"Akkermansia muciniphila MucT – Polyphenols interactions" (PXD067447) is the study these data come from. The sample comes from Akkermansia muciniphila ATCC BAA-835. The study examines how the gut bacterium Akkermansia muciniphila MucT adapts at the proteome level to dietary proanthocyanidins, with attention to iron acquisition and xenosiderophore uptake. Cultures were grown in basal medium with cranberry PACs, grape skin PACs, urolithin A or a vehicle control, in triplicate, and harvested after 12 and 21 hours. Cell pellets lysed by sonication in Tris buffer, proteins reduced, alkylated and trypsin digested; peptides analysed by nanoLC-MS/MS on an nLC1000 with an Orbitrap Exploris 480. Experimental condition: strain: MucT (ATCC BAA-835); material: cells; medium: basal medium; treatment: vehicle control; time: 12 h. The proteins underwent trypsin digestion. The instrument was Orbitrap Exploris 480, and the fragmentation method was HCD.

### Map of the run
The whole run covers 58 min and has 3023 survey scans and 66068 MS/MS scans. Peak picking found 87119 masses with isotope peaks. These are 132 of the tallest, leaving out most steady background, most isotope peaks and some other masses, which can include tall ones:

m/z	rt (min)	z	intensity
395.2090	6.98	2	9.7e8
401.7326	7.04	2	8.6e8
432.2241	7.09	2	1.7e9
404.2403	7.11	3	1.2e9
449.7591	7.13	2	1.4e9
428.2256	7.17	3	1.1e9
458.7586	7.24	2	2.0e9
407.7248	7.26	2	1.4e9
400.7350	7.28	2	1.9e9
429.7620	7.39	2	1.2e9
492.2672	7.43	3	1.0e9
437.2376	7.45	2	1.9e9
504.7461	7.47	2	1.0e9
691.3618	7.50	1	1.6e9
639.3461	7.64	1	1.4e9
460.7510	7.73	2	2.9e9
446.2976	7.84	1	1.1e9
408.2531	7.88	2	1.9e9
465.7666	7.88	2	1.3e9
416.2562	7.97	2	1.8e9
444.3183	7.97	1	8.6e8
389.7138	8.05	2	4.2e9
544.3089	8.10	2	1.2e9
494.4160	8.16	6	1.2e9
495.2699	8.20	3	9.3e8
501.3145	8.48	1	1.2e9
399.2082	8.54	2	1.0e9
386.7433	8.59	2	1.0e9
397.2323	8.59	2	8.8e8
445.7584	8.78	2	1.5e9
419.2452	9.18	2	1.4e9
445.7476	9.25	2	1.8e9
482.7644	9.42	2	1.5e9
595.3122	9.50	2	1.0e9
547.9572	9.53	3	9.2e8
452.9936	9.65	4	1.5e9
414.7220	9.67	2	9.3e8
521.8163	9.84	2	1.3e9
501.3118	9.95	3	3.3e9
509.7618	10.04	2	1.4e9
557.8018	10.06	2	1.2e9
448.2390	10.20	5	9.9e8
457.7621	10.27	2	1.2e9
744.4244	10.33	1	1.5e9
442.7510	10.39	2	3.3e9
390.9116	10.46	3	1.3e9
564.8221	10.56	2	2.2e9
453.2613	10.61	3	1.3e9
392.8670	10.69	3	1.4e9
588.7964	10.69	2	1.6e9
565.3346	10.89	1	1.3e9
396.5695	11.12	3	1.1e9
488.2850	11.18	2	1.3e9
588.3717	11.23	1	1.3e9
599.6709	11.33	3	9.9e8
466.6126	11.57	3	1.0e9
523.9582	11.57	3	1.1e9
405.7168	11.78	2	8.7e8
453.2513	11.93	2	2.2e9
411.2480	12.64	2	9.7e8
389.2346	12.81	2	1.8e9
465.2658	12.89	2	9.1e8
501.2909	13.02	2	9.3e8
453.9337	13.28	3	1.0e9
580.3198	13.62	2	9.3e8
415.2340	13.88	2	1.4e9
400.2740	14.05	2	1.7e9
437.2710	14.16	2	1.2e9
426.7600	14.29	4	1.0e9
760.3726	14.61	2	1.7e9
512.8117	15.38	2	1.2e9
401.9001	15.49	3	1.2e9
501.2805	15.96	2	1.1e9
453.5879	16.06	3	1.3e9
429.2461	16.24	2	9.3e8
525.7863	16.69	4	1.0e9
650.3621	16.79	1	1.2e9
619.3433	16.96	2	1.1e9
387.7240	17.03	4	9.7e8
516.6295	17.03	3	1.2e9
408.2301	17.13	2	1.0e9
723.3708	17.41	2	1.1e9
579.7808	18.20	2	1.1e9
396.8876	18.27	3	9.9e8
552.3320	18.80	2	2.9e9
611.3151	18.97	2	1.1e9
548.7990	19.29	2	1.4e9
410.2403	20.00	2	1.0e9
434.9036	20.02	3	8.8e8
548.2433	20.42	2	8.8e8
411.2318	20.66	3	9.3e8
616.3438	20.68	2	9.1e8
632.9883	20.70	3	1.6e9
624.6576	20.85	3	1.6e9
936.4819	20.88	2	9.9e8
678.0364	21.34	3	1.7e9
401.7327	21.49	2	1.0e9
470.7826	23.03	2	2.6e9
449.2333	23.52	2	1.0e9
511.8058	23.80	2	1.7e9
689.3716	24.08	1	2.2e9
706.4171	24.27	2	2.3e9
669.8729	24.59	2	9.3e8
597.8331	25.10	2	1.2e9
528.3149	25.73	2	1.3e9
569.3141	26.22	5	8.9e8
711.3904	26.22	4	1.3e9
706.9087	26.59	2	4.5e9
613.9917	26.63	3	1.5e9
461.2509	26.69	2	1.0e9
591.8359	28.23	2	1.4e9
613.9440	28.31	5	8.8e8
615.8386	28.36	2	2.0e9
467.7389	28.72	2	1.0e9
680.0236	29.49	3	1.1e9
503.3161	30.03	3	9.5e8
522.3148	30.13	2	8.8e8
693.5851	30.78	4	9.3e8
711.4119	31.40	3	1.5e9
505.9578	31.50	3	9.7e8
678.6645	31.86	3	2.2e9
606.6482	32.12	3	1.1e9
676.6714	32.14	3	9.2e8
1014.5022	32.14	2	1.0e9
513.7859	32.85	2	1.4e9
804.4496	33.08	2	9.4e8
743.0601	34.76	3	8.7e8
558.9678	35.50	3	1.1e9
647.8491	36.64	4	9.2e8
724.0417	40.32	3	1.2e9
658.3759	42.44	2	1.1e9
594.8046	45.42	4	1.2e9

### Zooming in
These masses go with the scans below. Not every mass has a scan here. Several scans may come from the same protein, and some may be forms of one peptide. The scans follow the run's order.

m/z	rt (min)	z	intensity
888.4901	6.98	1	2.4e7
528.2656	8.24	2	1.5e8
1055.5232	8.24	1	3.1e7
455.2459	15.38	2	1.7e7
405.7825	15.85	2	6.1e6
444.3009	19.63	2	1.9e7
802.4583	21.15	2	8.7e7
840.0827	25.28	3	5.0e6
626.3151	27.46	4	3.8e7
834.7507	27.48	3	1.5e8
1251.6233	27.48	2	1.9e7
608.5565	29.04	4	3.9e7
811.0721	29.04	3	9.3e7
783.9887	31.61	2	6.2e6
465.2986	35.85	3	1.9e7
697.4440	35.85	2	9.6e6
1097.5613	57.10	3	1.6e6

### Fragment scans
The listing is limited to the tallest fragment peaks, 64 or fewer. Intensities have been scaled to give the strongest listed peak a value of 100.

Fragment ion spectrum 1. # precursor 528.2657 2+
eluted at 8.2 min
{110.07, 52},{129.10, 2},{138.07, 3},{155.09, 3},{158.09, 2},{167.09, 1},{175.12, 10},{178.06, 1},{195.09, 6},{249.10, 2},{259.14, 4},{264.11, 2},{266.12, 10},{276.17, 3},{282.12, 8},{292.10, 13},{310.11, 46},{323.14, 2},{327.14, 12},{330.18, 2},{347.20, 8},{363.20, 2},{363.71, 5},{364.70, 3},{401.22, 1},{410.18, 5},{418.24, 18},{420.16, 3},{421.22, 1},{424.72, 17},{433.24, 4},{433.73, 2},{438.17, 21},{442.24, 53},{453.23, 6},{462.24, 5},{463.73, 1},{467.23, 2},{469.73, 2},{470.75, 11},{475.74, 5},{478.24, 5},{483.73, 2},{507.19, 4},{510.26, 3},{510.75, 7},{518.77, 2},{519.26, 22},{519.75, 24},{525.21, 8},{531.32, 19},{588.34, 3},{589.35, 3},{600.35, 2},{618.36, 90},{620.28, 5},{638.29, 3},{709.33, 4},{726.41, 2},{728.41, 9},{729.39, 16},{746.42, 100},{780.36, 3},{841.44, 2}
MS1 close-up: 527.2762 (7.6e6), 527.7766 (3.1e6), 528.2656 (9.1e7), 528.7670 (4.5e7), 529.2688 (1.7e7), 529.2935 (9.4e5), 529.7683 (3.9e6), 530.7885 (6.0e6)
Identified fragments: 175.12 is y(1) | 276.17 is y(2) | 347.20 is y(3) | 418.24 is y(4) | 531.32 is y(5) | 618.36 is y(6) | 746.42 is y(7) | 442.24 is y(8)(2+) | 470.75 is y(9)(2+) | 310.11 is b(3) | 438.17 is b(4) | 525.21 is b(5) | 638.29 is b(6) | 709.33 is b(7) | 780.36 is b(8) | 158.09 is y(1)-17 | 259.14 is y(2)-17 | 330.18 is y(3)-17 | 401.22 is y(4)-17 | 600.35 is y(6)-18 | 728.41 is y(7)-18 | 729.39 is y(7)-17 | 364.70 is y(7)-18(2+) | 433.24 is y(8)-18(2+) | 433.73 is y(8)-17(2+) | 462.24 is y(9)-17(2+) | 292.10 is b(3)-18 | 420.16 is b(4)-18 | 507.19 is b(5)-18 | 620.28 is b(6)-18 | 282.12 is a(3) | 410.18 is a(4) | 519.26 is p-18(2+) | 519.75 is p-17(2+) | 167.09 is internal-GH-28 | 195.09 is internal-GH | 266.12 is internal-HQ | 323.14 is internal-GHQ | 110.07 is immonium H
Peptide matches:
1. DGHQSLAATR | 99%

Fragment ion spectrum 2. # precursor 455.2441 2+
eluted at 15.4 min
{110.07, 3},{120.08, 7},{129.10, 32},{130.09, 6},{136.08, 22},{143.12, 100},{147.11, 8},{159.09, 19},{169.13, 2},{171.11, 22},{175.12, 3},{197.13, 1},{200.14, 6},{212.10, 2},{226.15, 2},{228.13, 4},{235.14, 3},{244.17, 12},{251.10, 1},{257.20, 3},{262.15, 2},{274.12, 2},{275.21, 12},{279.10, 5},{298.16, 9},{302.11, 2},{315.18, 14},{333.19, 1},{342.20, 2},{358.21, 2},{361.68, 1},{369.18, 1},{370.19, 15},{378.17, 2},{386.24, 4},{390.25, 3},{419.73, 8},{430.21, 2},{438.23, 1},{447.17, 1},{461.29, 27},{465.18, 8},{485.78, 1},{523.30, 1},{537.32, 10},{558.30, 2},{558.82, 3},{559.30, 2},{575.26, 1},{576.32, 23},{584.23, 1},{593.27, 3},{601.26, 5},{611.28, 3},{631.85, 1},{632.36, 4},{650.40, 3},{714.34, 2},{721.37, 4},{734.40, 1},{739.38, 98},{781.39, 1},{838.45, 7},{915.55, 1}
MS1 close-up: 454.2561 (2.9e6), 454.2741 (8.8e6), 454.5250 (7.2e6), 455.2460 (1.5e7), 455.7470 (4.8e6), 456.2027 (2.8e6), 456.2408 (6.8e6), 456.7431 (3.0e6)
Identified fragments: 147.11 is y(1) | 275.21 is y(2) | 461.29 is y(3) | 576.32 is y(4) | 739.38 is y(5) | 370.19 is y(5)(2+) | 838.45 is y(6) | 419.73 is y(6)(2+) | 171.11 is b(2) | 129.10 is y(1)-18 | 130.09 is y(1)-17 | 257.20 is y(2)-18 | 558.30 is y(4)-18 | 721.37 is y(5)-18 | 361.68 is y(5)-17(2+) | 143.12 is a(2) | 251.10 is internal-YD-28 | 274.12 is internal-DW-28 | 279.10 is internal-YD | 302.11 is internal-DW | 315.18 is internal-WK | 378.17 is internal-VYD | 430.21 is internal-DWK | 465.18 is internal-YDW | 593.27 is internal-YDWK | 136.08 is immonium Y | 159.09 is immonium W
Peptide matches:
1. AVYDWKK | 99%

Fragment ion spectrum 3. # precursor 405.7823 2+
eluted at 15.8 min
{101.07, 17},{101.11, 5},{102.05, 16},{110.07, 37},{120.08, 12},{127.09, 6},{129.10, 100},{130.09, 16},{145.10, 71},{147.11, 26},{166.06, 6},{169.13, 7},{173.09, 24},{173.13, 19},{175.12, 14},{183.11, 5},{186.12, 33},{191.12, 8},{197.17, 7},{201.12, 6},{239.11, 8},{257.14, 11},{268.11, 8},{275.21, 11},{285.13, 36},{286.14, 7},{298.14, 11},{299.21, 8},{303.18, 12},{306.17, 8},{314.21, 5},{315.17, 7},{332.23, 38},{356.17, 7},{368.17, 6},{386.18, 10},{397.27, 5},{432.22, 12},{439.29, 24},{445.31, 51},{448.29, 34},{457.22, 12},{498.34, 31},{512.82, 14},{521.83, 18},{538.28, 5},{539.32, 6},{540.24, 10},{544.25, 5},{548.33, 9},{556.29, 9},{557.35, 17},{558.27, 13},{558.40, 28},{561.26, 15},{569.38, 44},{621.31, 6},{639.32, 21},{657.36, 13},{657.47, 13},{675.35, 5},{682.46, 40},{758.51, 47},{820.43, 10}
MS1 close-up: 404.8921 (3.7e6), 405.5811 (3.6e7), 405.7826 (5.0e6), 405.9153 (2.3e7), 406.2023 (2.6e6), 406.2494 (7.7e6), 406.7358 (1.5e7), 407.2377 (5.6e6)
Identified fragments: 175.12 is y(1) | 498.34 is y(4) | 569.38 is y(5) | 682.46 is y(6) | 101.11 is a(1) | 397.27 is p-17(2+)
Peptide matches:
1. KLAPLIR | 90%
Likely co-fragmented peptide: TAFHTVILGKK (3+), giving 147.11 is y(1) | 173.09 is b(2) | 275.21 is y(2) | 332.23 is y(3) | 445.31 is y(4) | 558.27 is b(5) | 558.40 is y(5) | 657.47 is y(6) | 758.51 is y(7)

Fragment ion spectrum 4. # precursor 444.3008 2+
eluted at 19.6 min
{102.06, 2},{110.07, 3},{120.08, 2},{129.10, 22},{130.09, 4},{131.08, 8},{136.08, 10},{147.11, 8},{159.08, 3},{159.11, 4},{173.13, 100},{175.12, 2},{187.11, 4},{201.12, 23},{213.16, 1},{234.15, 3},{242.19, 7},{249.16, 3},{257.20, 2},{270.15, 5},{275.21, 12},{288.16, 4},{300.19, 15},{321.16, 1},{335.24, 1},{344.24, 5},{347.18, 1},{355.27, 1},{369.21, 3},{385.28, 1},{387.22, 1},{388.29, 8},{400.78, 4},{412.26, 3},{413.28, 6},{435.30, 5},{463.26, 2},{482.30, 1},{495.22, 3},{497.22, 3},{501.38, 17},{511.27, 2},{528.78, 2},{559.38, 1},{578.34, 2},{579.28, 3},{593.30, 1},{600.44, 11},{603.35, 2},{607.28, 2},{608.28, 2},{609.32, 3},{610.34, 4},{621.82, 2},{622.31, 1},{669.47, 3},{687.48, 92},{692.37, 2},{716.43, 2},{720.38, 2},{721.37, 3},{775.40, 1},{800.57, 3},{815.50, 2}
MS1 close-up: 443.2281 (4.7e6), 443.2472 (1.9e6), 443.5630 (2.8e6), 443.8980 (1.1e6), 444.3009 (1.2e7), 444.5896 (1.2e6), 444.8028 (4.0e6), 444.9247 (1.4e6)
Identified fragments: 147.11 is y(1) | 275.21 is y(2) | 388.29 is y(3) | 501.38 is y(4) | 600.44 is y(5) | 687.48 is y(6) | 344.24 is y(6)(2+) | 800.57 is y(7) | 400.78 is y(7)(2+) | 201.12 is b(2) | 288.16 is b(3) | 387.22 is b(4) | 129.10 is y(1)-18 | 130.09 is y(1)-17 | 257.20 is y(2)-18 | 669.47 is y(6)-18 | 335.24 is y(6)-18(2+) | 270.15 is b(3)-18 | 369.21 is b(4)-18 | 482.30 is b(5)-18 | 173.13 is a(2) | 435.30 is p-18(2+) | 159.11 is internal-SV-28 | 187.11 is internal-SV | 213.16 is internal-VL | 242.19 is internal-LK | 300.19 is internal-LSV | 355.27 is internal-LLK | 413.28 is internal-LSVL
Peptide matches:
1. SLSVLLKK | 99%

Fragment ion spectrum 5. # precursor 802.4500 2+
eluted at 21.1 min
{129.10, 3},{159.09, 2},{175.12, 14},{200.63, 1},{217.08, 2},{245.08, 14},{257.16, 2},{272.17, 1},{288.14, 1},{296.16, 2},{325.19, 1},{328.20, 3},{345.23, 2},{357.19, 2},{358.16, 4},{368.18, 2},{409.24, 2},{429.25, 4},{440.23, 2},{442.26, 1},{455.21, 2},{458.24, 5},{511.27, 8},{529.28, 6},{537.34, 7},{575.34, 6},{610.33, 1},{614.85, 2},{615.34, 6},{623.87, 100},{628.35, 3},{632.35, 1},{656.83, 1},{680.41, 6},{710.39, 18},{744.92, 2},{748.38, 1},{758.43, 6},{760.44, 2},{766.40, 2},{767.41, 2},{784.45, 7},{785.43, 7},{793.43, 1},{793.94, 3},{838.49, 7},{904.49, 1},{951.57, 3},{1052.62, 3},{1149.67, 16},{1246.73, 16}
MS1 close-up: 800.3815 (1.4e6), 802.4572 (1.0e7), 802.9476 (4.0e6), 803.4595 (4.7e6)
Identified fragments: 175.12 is y(1) | 272.17 is y(2) | 710.39 is y(6) | 838.49 is y(7) | 951.57 is y(8) | 1052.62 is y(9) | 1149.67 is y(10) | 575.34 is y(10)(2+) | 1246.73 is y(11) | 623.87 is y(11)(2+) | 680.41 is y(12)(2+) | 744.92 is y(13)(2+) | 245.08 is b(2) | 358.16 is b(3) | 455.21 is b(4) | 766.40 is b(7) | 748.38 is b(7)-18 | 217.08 is a(2) | 793.94 is p-17(2+) | 296.16 is internal-PPT | 325.19 is internal-PQV | 409.24 is internal-LPPT | 537.34 is internal-PPTLK
Peptide matches:
1. DELPPTLKPQVNPR | 99%

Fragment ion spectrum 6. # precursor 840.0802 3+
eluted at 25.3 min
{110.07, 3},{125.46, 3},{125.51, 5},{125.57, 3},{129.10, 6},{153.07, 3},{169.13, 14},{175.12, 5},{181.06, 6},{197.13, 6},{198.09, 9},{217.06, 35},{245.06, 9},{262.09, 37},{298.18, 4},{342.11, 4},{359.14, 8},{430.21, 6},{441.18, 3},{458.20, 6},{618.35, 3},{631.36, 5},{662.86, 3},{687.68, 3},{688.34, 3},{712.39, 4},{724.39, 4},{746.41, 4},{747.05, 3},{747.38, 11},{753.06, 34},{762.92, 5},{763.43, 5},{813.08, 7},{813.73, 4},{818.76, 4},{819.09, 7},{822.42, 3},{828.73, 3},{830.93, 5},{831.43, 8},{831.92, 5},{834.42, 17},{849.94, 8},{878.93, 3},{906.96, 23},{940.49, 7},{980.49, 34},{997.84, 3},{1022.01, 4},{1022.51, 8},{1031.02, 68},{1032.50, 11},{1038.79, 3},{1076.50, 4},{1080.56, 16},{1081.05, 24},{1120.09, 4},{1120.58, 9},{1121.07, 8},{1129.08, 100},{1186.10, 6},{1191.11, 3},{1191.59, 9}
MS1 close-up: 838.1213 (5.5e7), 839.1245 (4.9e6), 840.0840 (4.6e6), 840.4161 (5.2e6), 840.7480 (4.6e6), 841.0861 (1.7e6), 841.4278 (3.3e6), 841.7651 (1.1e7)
Against scan 1, this peptide measures about 1462.70 Da heavier. Recurring here: that scan's y(1), y(6) and y(7).
Identified fragments: 175.12 is y(1) | 618.35 is y(6) | 746.41 is y(7) | 940.49 is y(9) | 662.86 is y(12)(2+) | 712.39 is y(13)(2+) | 762.92 is y(14)(2+) | 849.94 is y(15)(2+) | 906.96 is y(16)(2+) | 980.49 is y(17)(2+) | 1031.02 is y(18)(2+) | 1080.56 is y(19)(2+) | 1129.08 is y(20)(2+) | 753.06 is y(20)(3+) | 1186.10 is y(21)(2+) | 262.09 is b(2) | 359.14 is b(3) | 458.20 is b(4) | 1022.01 is y(18)-18(2+) | 1022.51 is y(18)-17(2+) | 1120.09 is y(20)-18(2+) | 1120.58 is y(20)-17(2+) | 198.09 is b(2)-64 | 245.06 is b(2)-17 | 342.11 is b(3)-17 | 441.18 is b(4)-17 | 430.21 is a(4) | 834.42 is p-17(3+) | 169.13 is internal-PV-28 | 197.13 is internal-PV | 298.18 is internal-PVT | 110.07 is immonium H
Peptide matches:
1. M(+15.99)NPVTFNC(+71.04)TVLRDGHQSLAATR | 90%

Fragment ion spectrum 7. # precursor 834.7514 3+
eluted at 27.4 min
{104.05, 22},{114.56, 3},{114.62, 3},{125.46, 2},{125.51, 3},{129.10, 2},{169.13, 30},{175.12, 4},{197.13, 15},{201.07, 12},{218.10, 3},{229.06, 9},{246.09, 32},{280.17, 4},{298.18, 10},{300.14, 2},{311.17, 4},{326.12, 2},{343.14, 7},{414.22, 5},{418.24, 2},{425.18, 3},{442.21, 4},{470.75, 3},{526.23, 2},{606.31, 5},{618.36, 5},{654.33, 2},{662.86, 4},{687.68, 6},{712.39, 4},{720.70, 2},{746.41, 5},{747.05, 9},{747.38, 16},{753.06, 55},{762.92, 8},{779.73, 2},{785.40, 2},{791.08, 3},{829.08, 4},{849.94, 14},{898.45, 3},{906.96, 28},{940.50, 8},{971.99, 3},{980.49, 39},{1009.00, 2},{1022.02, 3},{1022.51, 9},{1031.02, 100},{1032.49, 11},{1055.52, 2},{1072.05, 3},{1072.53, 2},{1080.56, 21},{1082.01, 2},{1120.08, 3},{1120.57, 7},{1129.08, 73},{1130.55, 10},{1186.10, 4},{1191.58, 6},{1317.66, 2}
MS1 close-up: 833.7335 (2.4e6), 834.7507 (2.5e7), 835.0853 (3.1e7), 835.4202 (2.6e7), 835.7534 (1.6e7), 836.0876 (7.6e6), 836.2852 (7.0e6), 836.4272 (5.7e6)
Against scan 6, the neutral mass is about 15.99 Da lighter. Shared peaks include scan 6's y(15)(2+), y(16)(2+), y(17)(2+), y(18)(2+), y(19)(2+), y(20)(2+), y(20)(3+) and y(21)(2+). Shifted by that mass: that scan's b(3) to 343.14, b(4) to 442.21.
Identified fragments: 175.12 is y(1) | 418.24 is y(4) | 618.36 is y(6) | 746.41 is y(7) | 940.50 is y(9) | 470.75 is y(9)(2+) | 1055.52 is y(10) | 606.31 is y(11)(2+) | 662.86 is y(12)(2+) | 712.39 is y(13)(2+) | 762.92 is y(14)(2+) | 849.94 is y(15)(2+) | 906.96 is y(16)(2+) | 980.49 is y(17)(2+) | 1031.02 is y(18)(2+) | 1080.56 is y(19)(2+) | 720.70 is y(19)(3+) | 1129.08 is y(20)(2+) | 753.06 is y(20)(3+) | 1186.10 is y(21)(2+) | 791.08 is y(21)(3+) | 246.09 is b(2) | 343.14 is b(3) | 442.21 is b(4) | 898.45 is y(16)-17(2+) | 1022.51 is y(18)-17(2+) | 1072.05 is y(19)-17(2+) | 1120.08 is y(20)-18(2+) | 1120.57 is y(20)-17(2+) | 229.06 is b(2)-17 | 326.12 is b(3)-17 | 425.18 is b(4)-17 | 526.23 is b(5)-17 | 218.10 is a(2) | 414.22 is a(4) | 829.08 is p-17(3+) | 169.13 is internal-PV-28 | 197.13 is internal-PV | 280.17 is internal-PVT-18 | 298.18 is internal-PVT | 311.17 is internal-NPV | 104.05 is immonium M
Peptide matches:
1. MNPVTFNC(+71.04)TVLRDGHQSLAATR | 90%

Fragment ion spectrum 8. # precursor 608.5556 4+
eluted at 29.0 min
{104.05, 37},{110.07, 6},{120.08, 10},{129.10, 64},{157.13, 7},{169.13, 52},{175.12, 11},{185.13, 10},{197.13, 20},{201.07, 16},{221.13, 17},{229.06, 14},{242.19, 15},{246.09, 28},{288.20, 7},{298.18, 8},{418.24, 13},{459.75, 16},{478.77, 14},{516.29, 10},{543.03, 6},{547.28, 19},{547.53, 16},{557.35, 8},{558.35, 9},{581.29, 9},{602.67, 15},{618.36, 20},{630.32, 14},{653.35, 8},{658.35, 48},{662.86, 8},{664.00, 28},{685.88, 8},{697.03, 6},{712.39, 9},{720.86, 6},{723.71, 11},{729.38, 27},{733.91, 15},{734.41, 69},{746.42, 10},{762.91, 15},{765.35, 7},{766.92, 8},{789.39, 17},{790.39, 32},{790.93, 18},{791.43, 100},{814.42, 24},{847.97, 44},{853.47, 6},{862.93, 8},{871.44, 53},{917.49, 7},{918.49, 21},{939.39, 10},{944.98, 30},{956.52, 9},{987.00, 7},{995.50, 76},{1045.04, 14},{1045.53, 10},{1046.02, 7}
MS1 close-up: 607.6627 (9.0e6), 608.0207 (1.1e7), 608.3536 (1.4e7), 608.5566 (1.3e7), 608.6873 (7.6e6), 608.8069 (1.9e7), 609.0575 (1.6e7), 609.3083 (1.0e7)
Relative to scan 7, the neutral mass is about 71.04 Da lighter. Shared peaks include scan 7's b(2), y(1), y(4), y(6), y(7), y(12)(2+), y(13)(2+) and y(14)(2+). Shifted by that mass, divided by the ion's charge: that scan's y(15)(2+) to 814.42, y(16)(2+) to 871.44, y(17)(2+) to 944.98, y(18)(2+) to 995.50, y(19)(2+) to 1045.04.
Identified fragments: 175.12 is y(1) | 418.24 is y(4) | 618.36 is y(6) | 746.42 is y(7) | 662.86 is y(12)(2+) | 712.39 is y(13)(2+) | 762.91 is y(14)(2+) | 814.42 is y(15)(2+) | 871.44 is y(16)(2+) | 581.29 is y(16)(3+) | 944.98 is y(17)(2+) | 630.32 is y(17)(3+) | 995.50 is y(18)(2+) | 664.00 is y(18)(3+) | 1045.04 is y(19)(2+) | 697.03 is y(19)(3+) | 729.38 is y(20)(3+) | 547.28 is y(20)(4+) | 246.09 is b(2) | 862.93 is y(16)-17(2+) | 987.00 is y(18)-17(2+) | 229.06 is b(2)-17 | 298.18 is internal-PVT | 104.05 is immonium M | 110.07 is immonium H | 120.08 is immonium F | 547.53 is y(20)(4+) iso1
Peptide matches:
1. MNPVTFNCTVLRDGHQSLAATR | 99%

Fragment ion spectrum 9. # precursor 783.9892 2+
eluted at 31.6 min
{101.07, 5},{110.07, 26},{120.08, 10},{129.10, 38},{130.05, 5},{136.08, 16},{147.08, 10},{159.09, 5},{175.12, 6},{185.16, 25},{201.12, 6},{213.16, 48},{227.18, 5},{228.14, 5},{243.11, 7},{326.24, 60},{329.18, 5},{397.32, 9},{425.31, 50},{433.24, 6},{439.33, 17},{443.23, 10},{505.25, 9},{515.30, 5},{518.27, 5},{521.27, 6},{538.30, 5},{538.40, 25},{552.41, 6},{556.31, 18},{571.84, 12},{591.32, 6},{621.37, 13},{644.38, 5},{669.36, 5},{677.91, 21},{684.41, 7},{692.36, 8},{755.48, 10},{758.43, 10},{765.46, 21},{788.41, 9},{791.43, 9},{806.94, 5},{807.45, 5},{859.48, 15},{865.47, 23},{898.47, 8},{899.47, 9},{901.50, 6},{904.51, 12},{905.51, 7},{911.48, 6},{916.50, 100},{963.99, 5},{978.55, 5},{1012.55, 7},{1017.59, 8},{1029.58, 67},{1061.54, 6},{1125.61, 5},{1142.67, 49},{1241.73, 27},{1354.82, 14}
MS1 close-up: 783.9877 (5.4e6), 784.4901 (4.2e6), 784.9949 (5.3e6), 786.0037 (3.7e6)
Identified fragments: 644.38 is y(6) | 758.43 is y(7) | 859.48 is y(8) | 916.50 is y(9) | 1029.58 is y(10) | 515.30 is y(10)(2+) | 1142.67 is y(11) | 571.84 is y(11)(2+) | 1241.73 is y(12) | 621.37 is y(12)(2+) | 1354.82 is y(13) | 677.91 is y(13)(2+) | 213.16 is b(2) | 326.24 is b(3) | 425.31 is b(4) | 538.40 is b(5) | 129.10 is y(1)-18 | 899.47 is y(9)-17 | 1012.55 is y(10)-17 | 185.16 is a(2) | 397.32 is a(4) | 227.18 is internal-II | 228.14 is internal-NL | 439.33 is internal-IIVL | 443.23 is internal-TNNL
Peptide matches:
1. VIIVLLGTNNLGGRK | 99%
Likely co-fragmented peptide: YTNGLILVTGSVGSGK (2+), giving 692.36 is y(8) | 791.43 is y(9) | 904.51 is y(10) | 1017.59 is y(11)

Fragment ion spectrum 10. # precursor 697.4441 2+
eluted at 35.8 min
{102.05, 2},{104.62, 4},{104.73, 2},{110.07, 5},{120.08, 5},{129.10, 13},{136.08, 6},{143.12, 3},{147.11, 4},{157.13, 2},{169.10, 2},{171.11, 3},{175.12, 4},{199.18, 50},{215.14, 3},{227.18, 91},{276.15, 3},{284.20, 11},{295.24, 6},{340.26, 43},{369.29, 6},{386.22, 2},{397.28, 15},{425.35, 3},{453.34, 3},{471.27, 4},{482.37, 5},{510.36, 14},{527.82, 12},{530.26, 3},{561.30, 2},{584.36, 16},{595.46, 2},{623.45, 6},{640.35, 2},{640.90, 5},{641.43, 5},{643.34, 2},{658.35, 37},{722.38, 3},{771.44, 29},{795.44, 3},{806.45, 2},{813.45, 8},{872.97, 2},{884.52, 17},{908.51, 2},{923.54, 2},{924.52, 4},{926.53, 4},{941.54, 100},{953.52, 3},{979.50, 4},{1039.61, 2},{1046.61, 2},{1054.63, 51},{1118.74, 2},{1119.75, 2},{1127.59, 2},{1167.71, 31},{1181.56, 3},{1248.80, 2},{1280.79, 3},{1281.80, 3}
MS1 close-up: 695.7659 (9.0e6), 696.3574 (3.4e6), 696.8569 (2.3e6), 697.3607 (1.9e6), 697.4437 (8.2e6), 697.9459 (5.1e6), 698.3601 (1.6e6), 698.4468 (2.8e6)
Identified fragments: 147.11 is y(1) | 276.15 is y(2) | 561.30 is y(4) | 658.35 is y(5) | 771.44 is y(6) | 884.52 is y(7) | 941.54 is y(8) | 471.27 is y(8)(2+) | 1054.63 is y(9) | 527.82 is y(9)(2+) | 1167.71 is y(10) | 584.36 is y(10)(2+) | 1280.79 is y(11) | 640.90 is y(11)(2+) | 227.18 is b(2) | 340.26 is b(3) | 453.34 is b(4) | 510.36 is b(5) | 623.45 is b(6) | 129.10 is y(1)-18 | 923.54 is y(8)-18 | 924.52 is y(8)-17 | 199.18 is a(2) | 425.35 is a(4) | 482.37 is a(5) | 595.46 is a(6) | 143.12 is internal-LG-28 | 171.11 is internal-LG | 284.20 is internal-LLG | 397.28 is internal-LLLG | 102.05 is immonium E | 1281.80 is y(11) iso1
Peptide matches:
1. ILLLGILPREEK | 99%

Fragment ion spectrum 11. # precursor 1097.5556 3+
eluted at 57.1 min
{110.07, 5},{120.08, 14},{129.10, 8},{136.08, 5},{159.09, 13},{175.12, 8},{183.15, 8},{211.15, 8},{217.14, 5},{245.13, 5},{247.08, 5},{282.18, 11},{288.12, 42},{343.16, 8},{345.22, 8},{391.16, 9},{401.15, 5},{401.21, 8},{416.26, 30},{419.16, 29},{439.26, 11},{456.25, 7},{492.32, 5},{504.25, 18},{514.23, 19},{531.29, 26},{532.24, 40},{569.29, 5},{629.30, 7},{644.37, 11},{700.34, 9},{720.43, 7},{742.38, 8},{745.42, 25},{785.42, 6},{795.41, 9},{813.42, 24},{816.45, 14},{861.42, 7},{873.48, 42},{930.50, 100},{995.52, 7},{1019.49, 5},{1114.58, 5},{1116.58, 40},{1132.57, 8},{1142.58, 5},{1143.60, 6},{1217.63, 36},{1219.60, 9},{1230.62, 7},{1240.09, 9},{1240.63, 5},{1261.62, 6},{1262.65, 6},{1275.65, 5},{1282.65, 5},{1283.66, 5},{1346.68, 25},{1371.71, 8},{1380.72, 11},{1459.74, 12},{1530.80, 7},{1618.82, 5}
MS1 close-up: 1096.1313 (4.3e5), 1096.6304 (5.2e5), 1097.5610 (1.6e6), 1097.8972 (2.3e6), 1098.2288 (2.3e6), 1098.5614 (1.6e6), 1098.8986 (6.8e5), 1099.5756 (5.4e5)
Identified fragments: 175.12 is y(1) | 345.22 is y(3) | 416.26 is y(4) | 531.29 is y(5) | 644.37 is y(6) | 745.42 is y(7) | 816.45 is y(8) | 873.48 is y(9) | 930.50 is y(10) | 1116.58 is y(11) | 1217.63 is y(12) | 1346.68 is y(13) | 1459.74 is y(14) | 1530.80 is y(15) | 288.12 is b(3) | 419.16 is b(4) | 532.24 is b(5) | 629.30 is b(6) | 742.38 is b(7) | 813.42 is b(8) | 1230.62 is y(24)-18(2+) | 1371.71 is y(27)-17(2+) | 401.15 is b(4)-18 | 514.23 is b(5)-18 | 795.41 is b(8)-18 | 391.16 is a(4) | 504.25 is a(5) | 785.42 is a(8) | 183.15 is internal-LP-28 | 211.15 is internal-LP | 217.14 is internal-ML-28 | 245.13 is internal-ML | 247.08 is internal-DM | 282.18 is internal-PIA | 401.21 is internal-SALE | 439.26 is internal-PILD | 492.32 is internal-PIAPI | 120.08 is immonium F | 159.09 is immonium W
Peptide matches:
1. TADMLPIAPILDSMGFSALETWGGATIDAGLR | 99%

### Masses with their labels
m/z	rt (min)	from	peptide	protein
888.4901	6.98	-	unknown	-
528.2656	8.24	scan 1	DGHQSLAATR	Methylmalonyl-CoA carboxytransferase (B2UP73)
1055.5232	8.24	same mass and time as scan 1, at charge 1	DGHQSLAATR	Methylmalonyl-CoA carboxytransferase (B2UP73)
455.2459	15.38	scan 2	AVYDWKK	Lipolytic protein G-D-S-L family (B2ULH8)
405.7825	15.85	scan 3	KLAPLIR	Lipolytic protein G-D-S-L family (B2ULH8)
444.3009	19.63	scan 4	SLSVLLKK	Lipolytic protein G-D-S-L family (B2ULH8)
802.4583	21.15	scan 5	DELPPTLKPQVNPR	Lipolytic protein G-D-S-L family (B2ULH8)
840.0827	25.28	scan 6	M(+15.99)NPVTFNC(+71.04)TVLRDGHQSLAATR	Methylmalonyl-CoA carboxytransferase (B2UP73)
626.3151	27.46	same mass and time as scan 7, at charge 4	MNPVTFNC(+71.04)TVLRDGHQSLAATR	Methylmalonyl-CoA carboxytransferase (B2UP73)
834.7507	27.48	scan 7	MNPVTFNC(+71.04)TVLRDGHQSLAATR	Methylmalonyl-CoA carboxytransferase (B2UP73)
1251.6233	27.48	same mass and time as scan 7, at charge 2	MNPVTFNC(+71.04)TVLRDGHQSLAATR	Methylmalonyl-CoA carboxytransferase (B2UP73)
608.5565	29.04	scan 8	MNPVTFNCTVLRDGHQSLAATR	Methylmalonyl-CoA carboxytransferase (B2UP73)
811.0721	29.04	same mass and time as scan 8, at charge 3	MNPVTFNCTVLRDGHQSLAATR	Methylmalonyl-CoA carboxytransferase (B2UP73)
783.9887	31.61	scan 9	VIIVLLGTNNLGGRK	Lipolytic protein G-D-S-L family (B2ULH8)
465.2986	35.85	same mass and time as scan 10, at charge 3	ILLLGILPREEK	Lipolytic protein G-D-S-L family (B2ULH8)
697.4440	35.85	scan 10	ILLLGILPREEK	Lipolytic protein G-D-S-L family (B2ULH8)
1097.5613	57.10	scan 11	TADMLPIAPILDSMGFSALETWGGATIDAGLR	Methylmalonyl-CoA carboxytransferase (B2UP73)

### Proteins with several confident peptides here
- Scans 1, 6, 7, 8 and 11: 3 peptides of Methylmalonyl-CoA carboxytransferase (Amuc_2034, B2UP73). These scans cover residues 1-22 and 25-56 of its 507 residues.
- Scans 2, 3, 4, 5, 9 and 10: 6 peptides of Lipolytic protein G-D-S-L family (Amuc_1544, B2ULH8). These scans cover residues 26-46, 129-143, 169-187 and 241-248 of its 260 residues.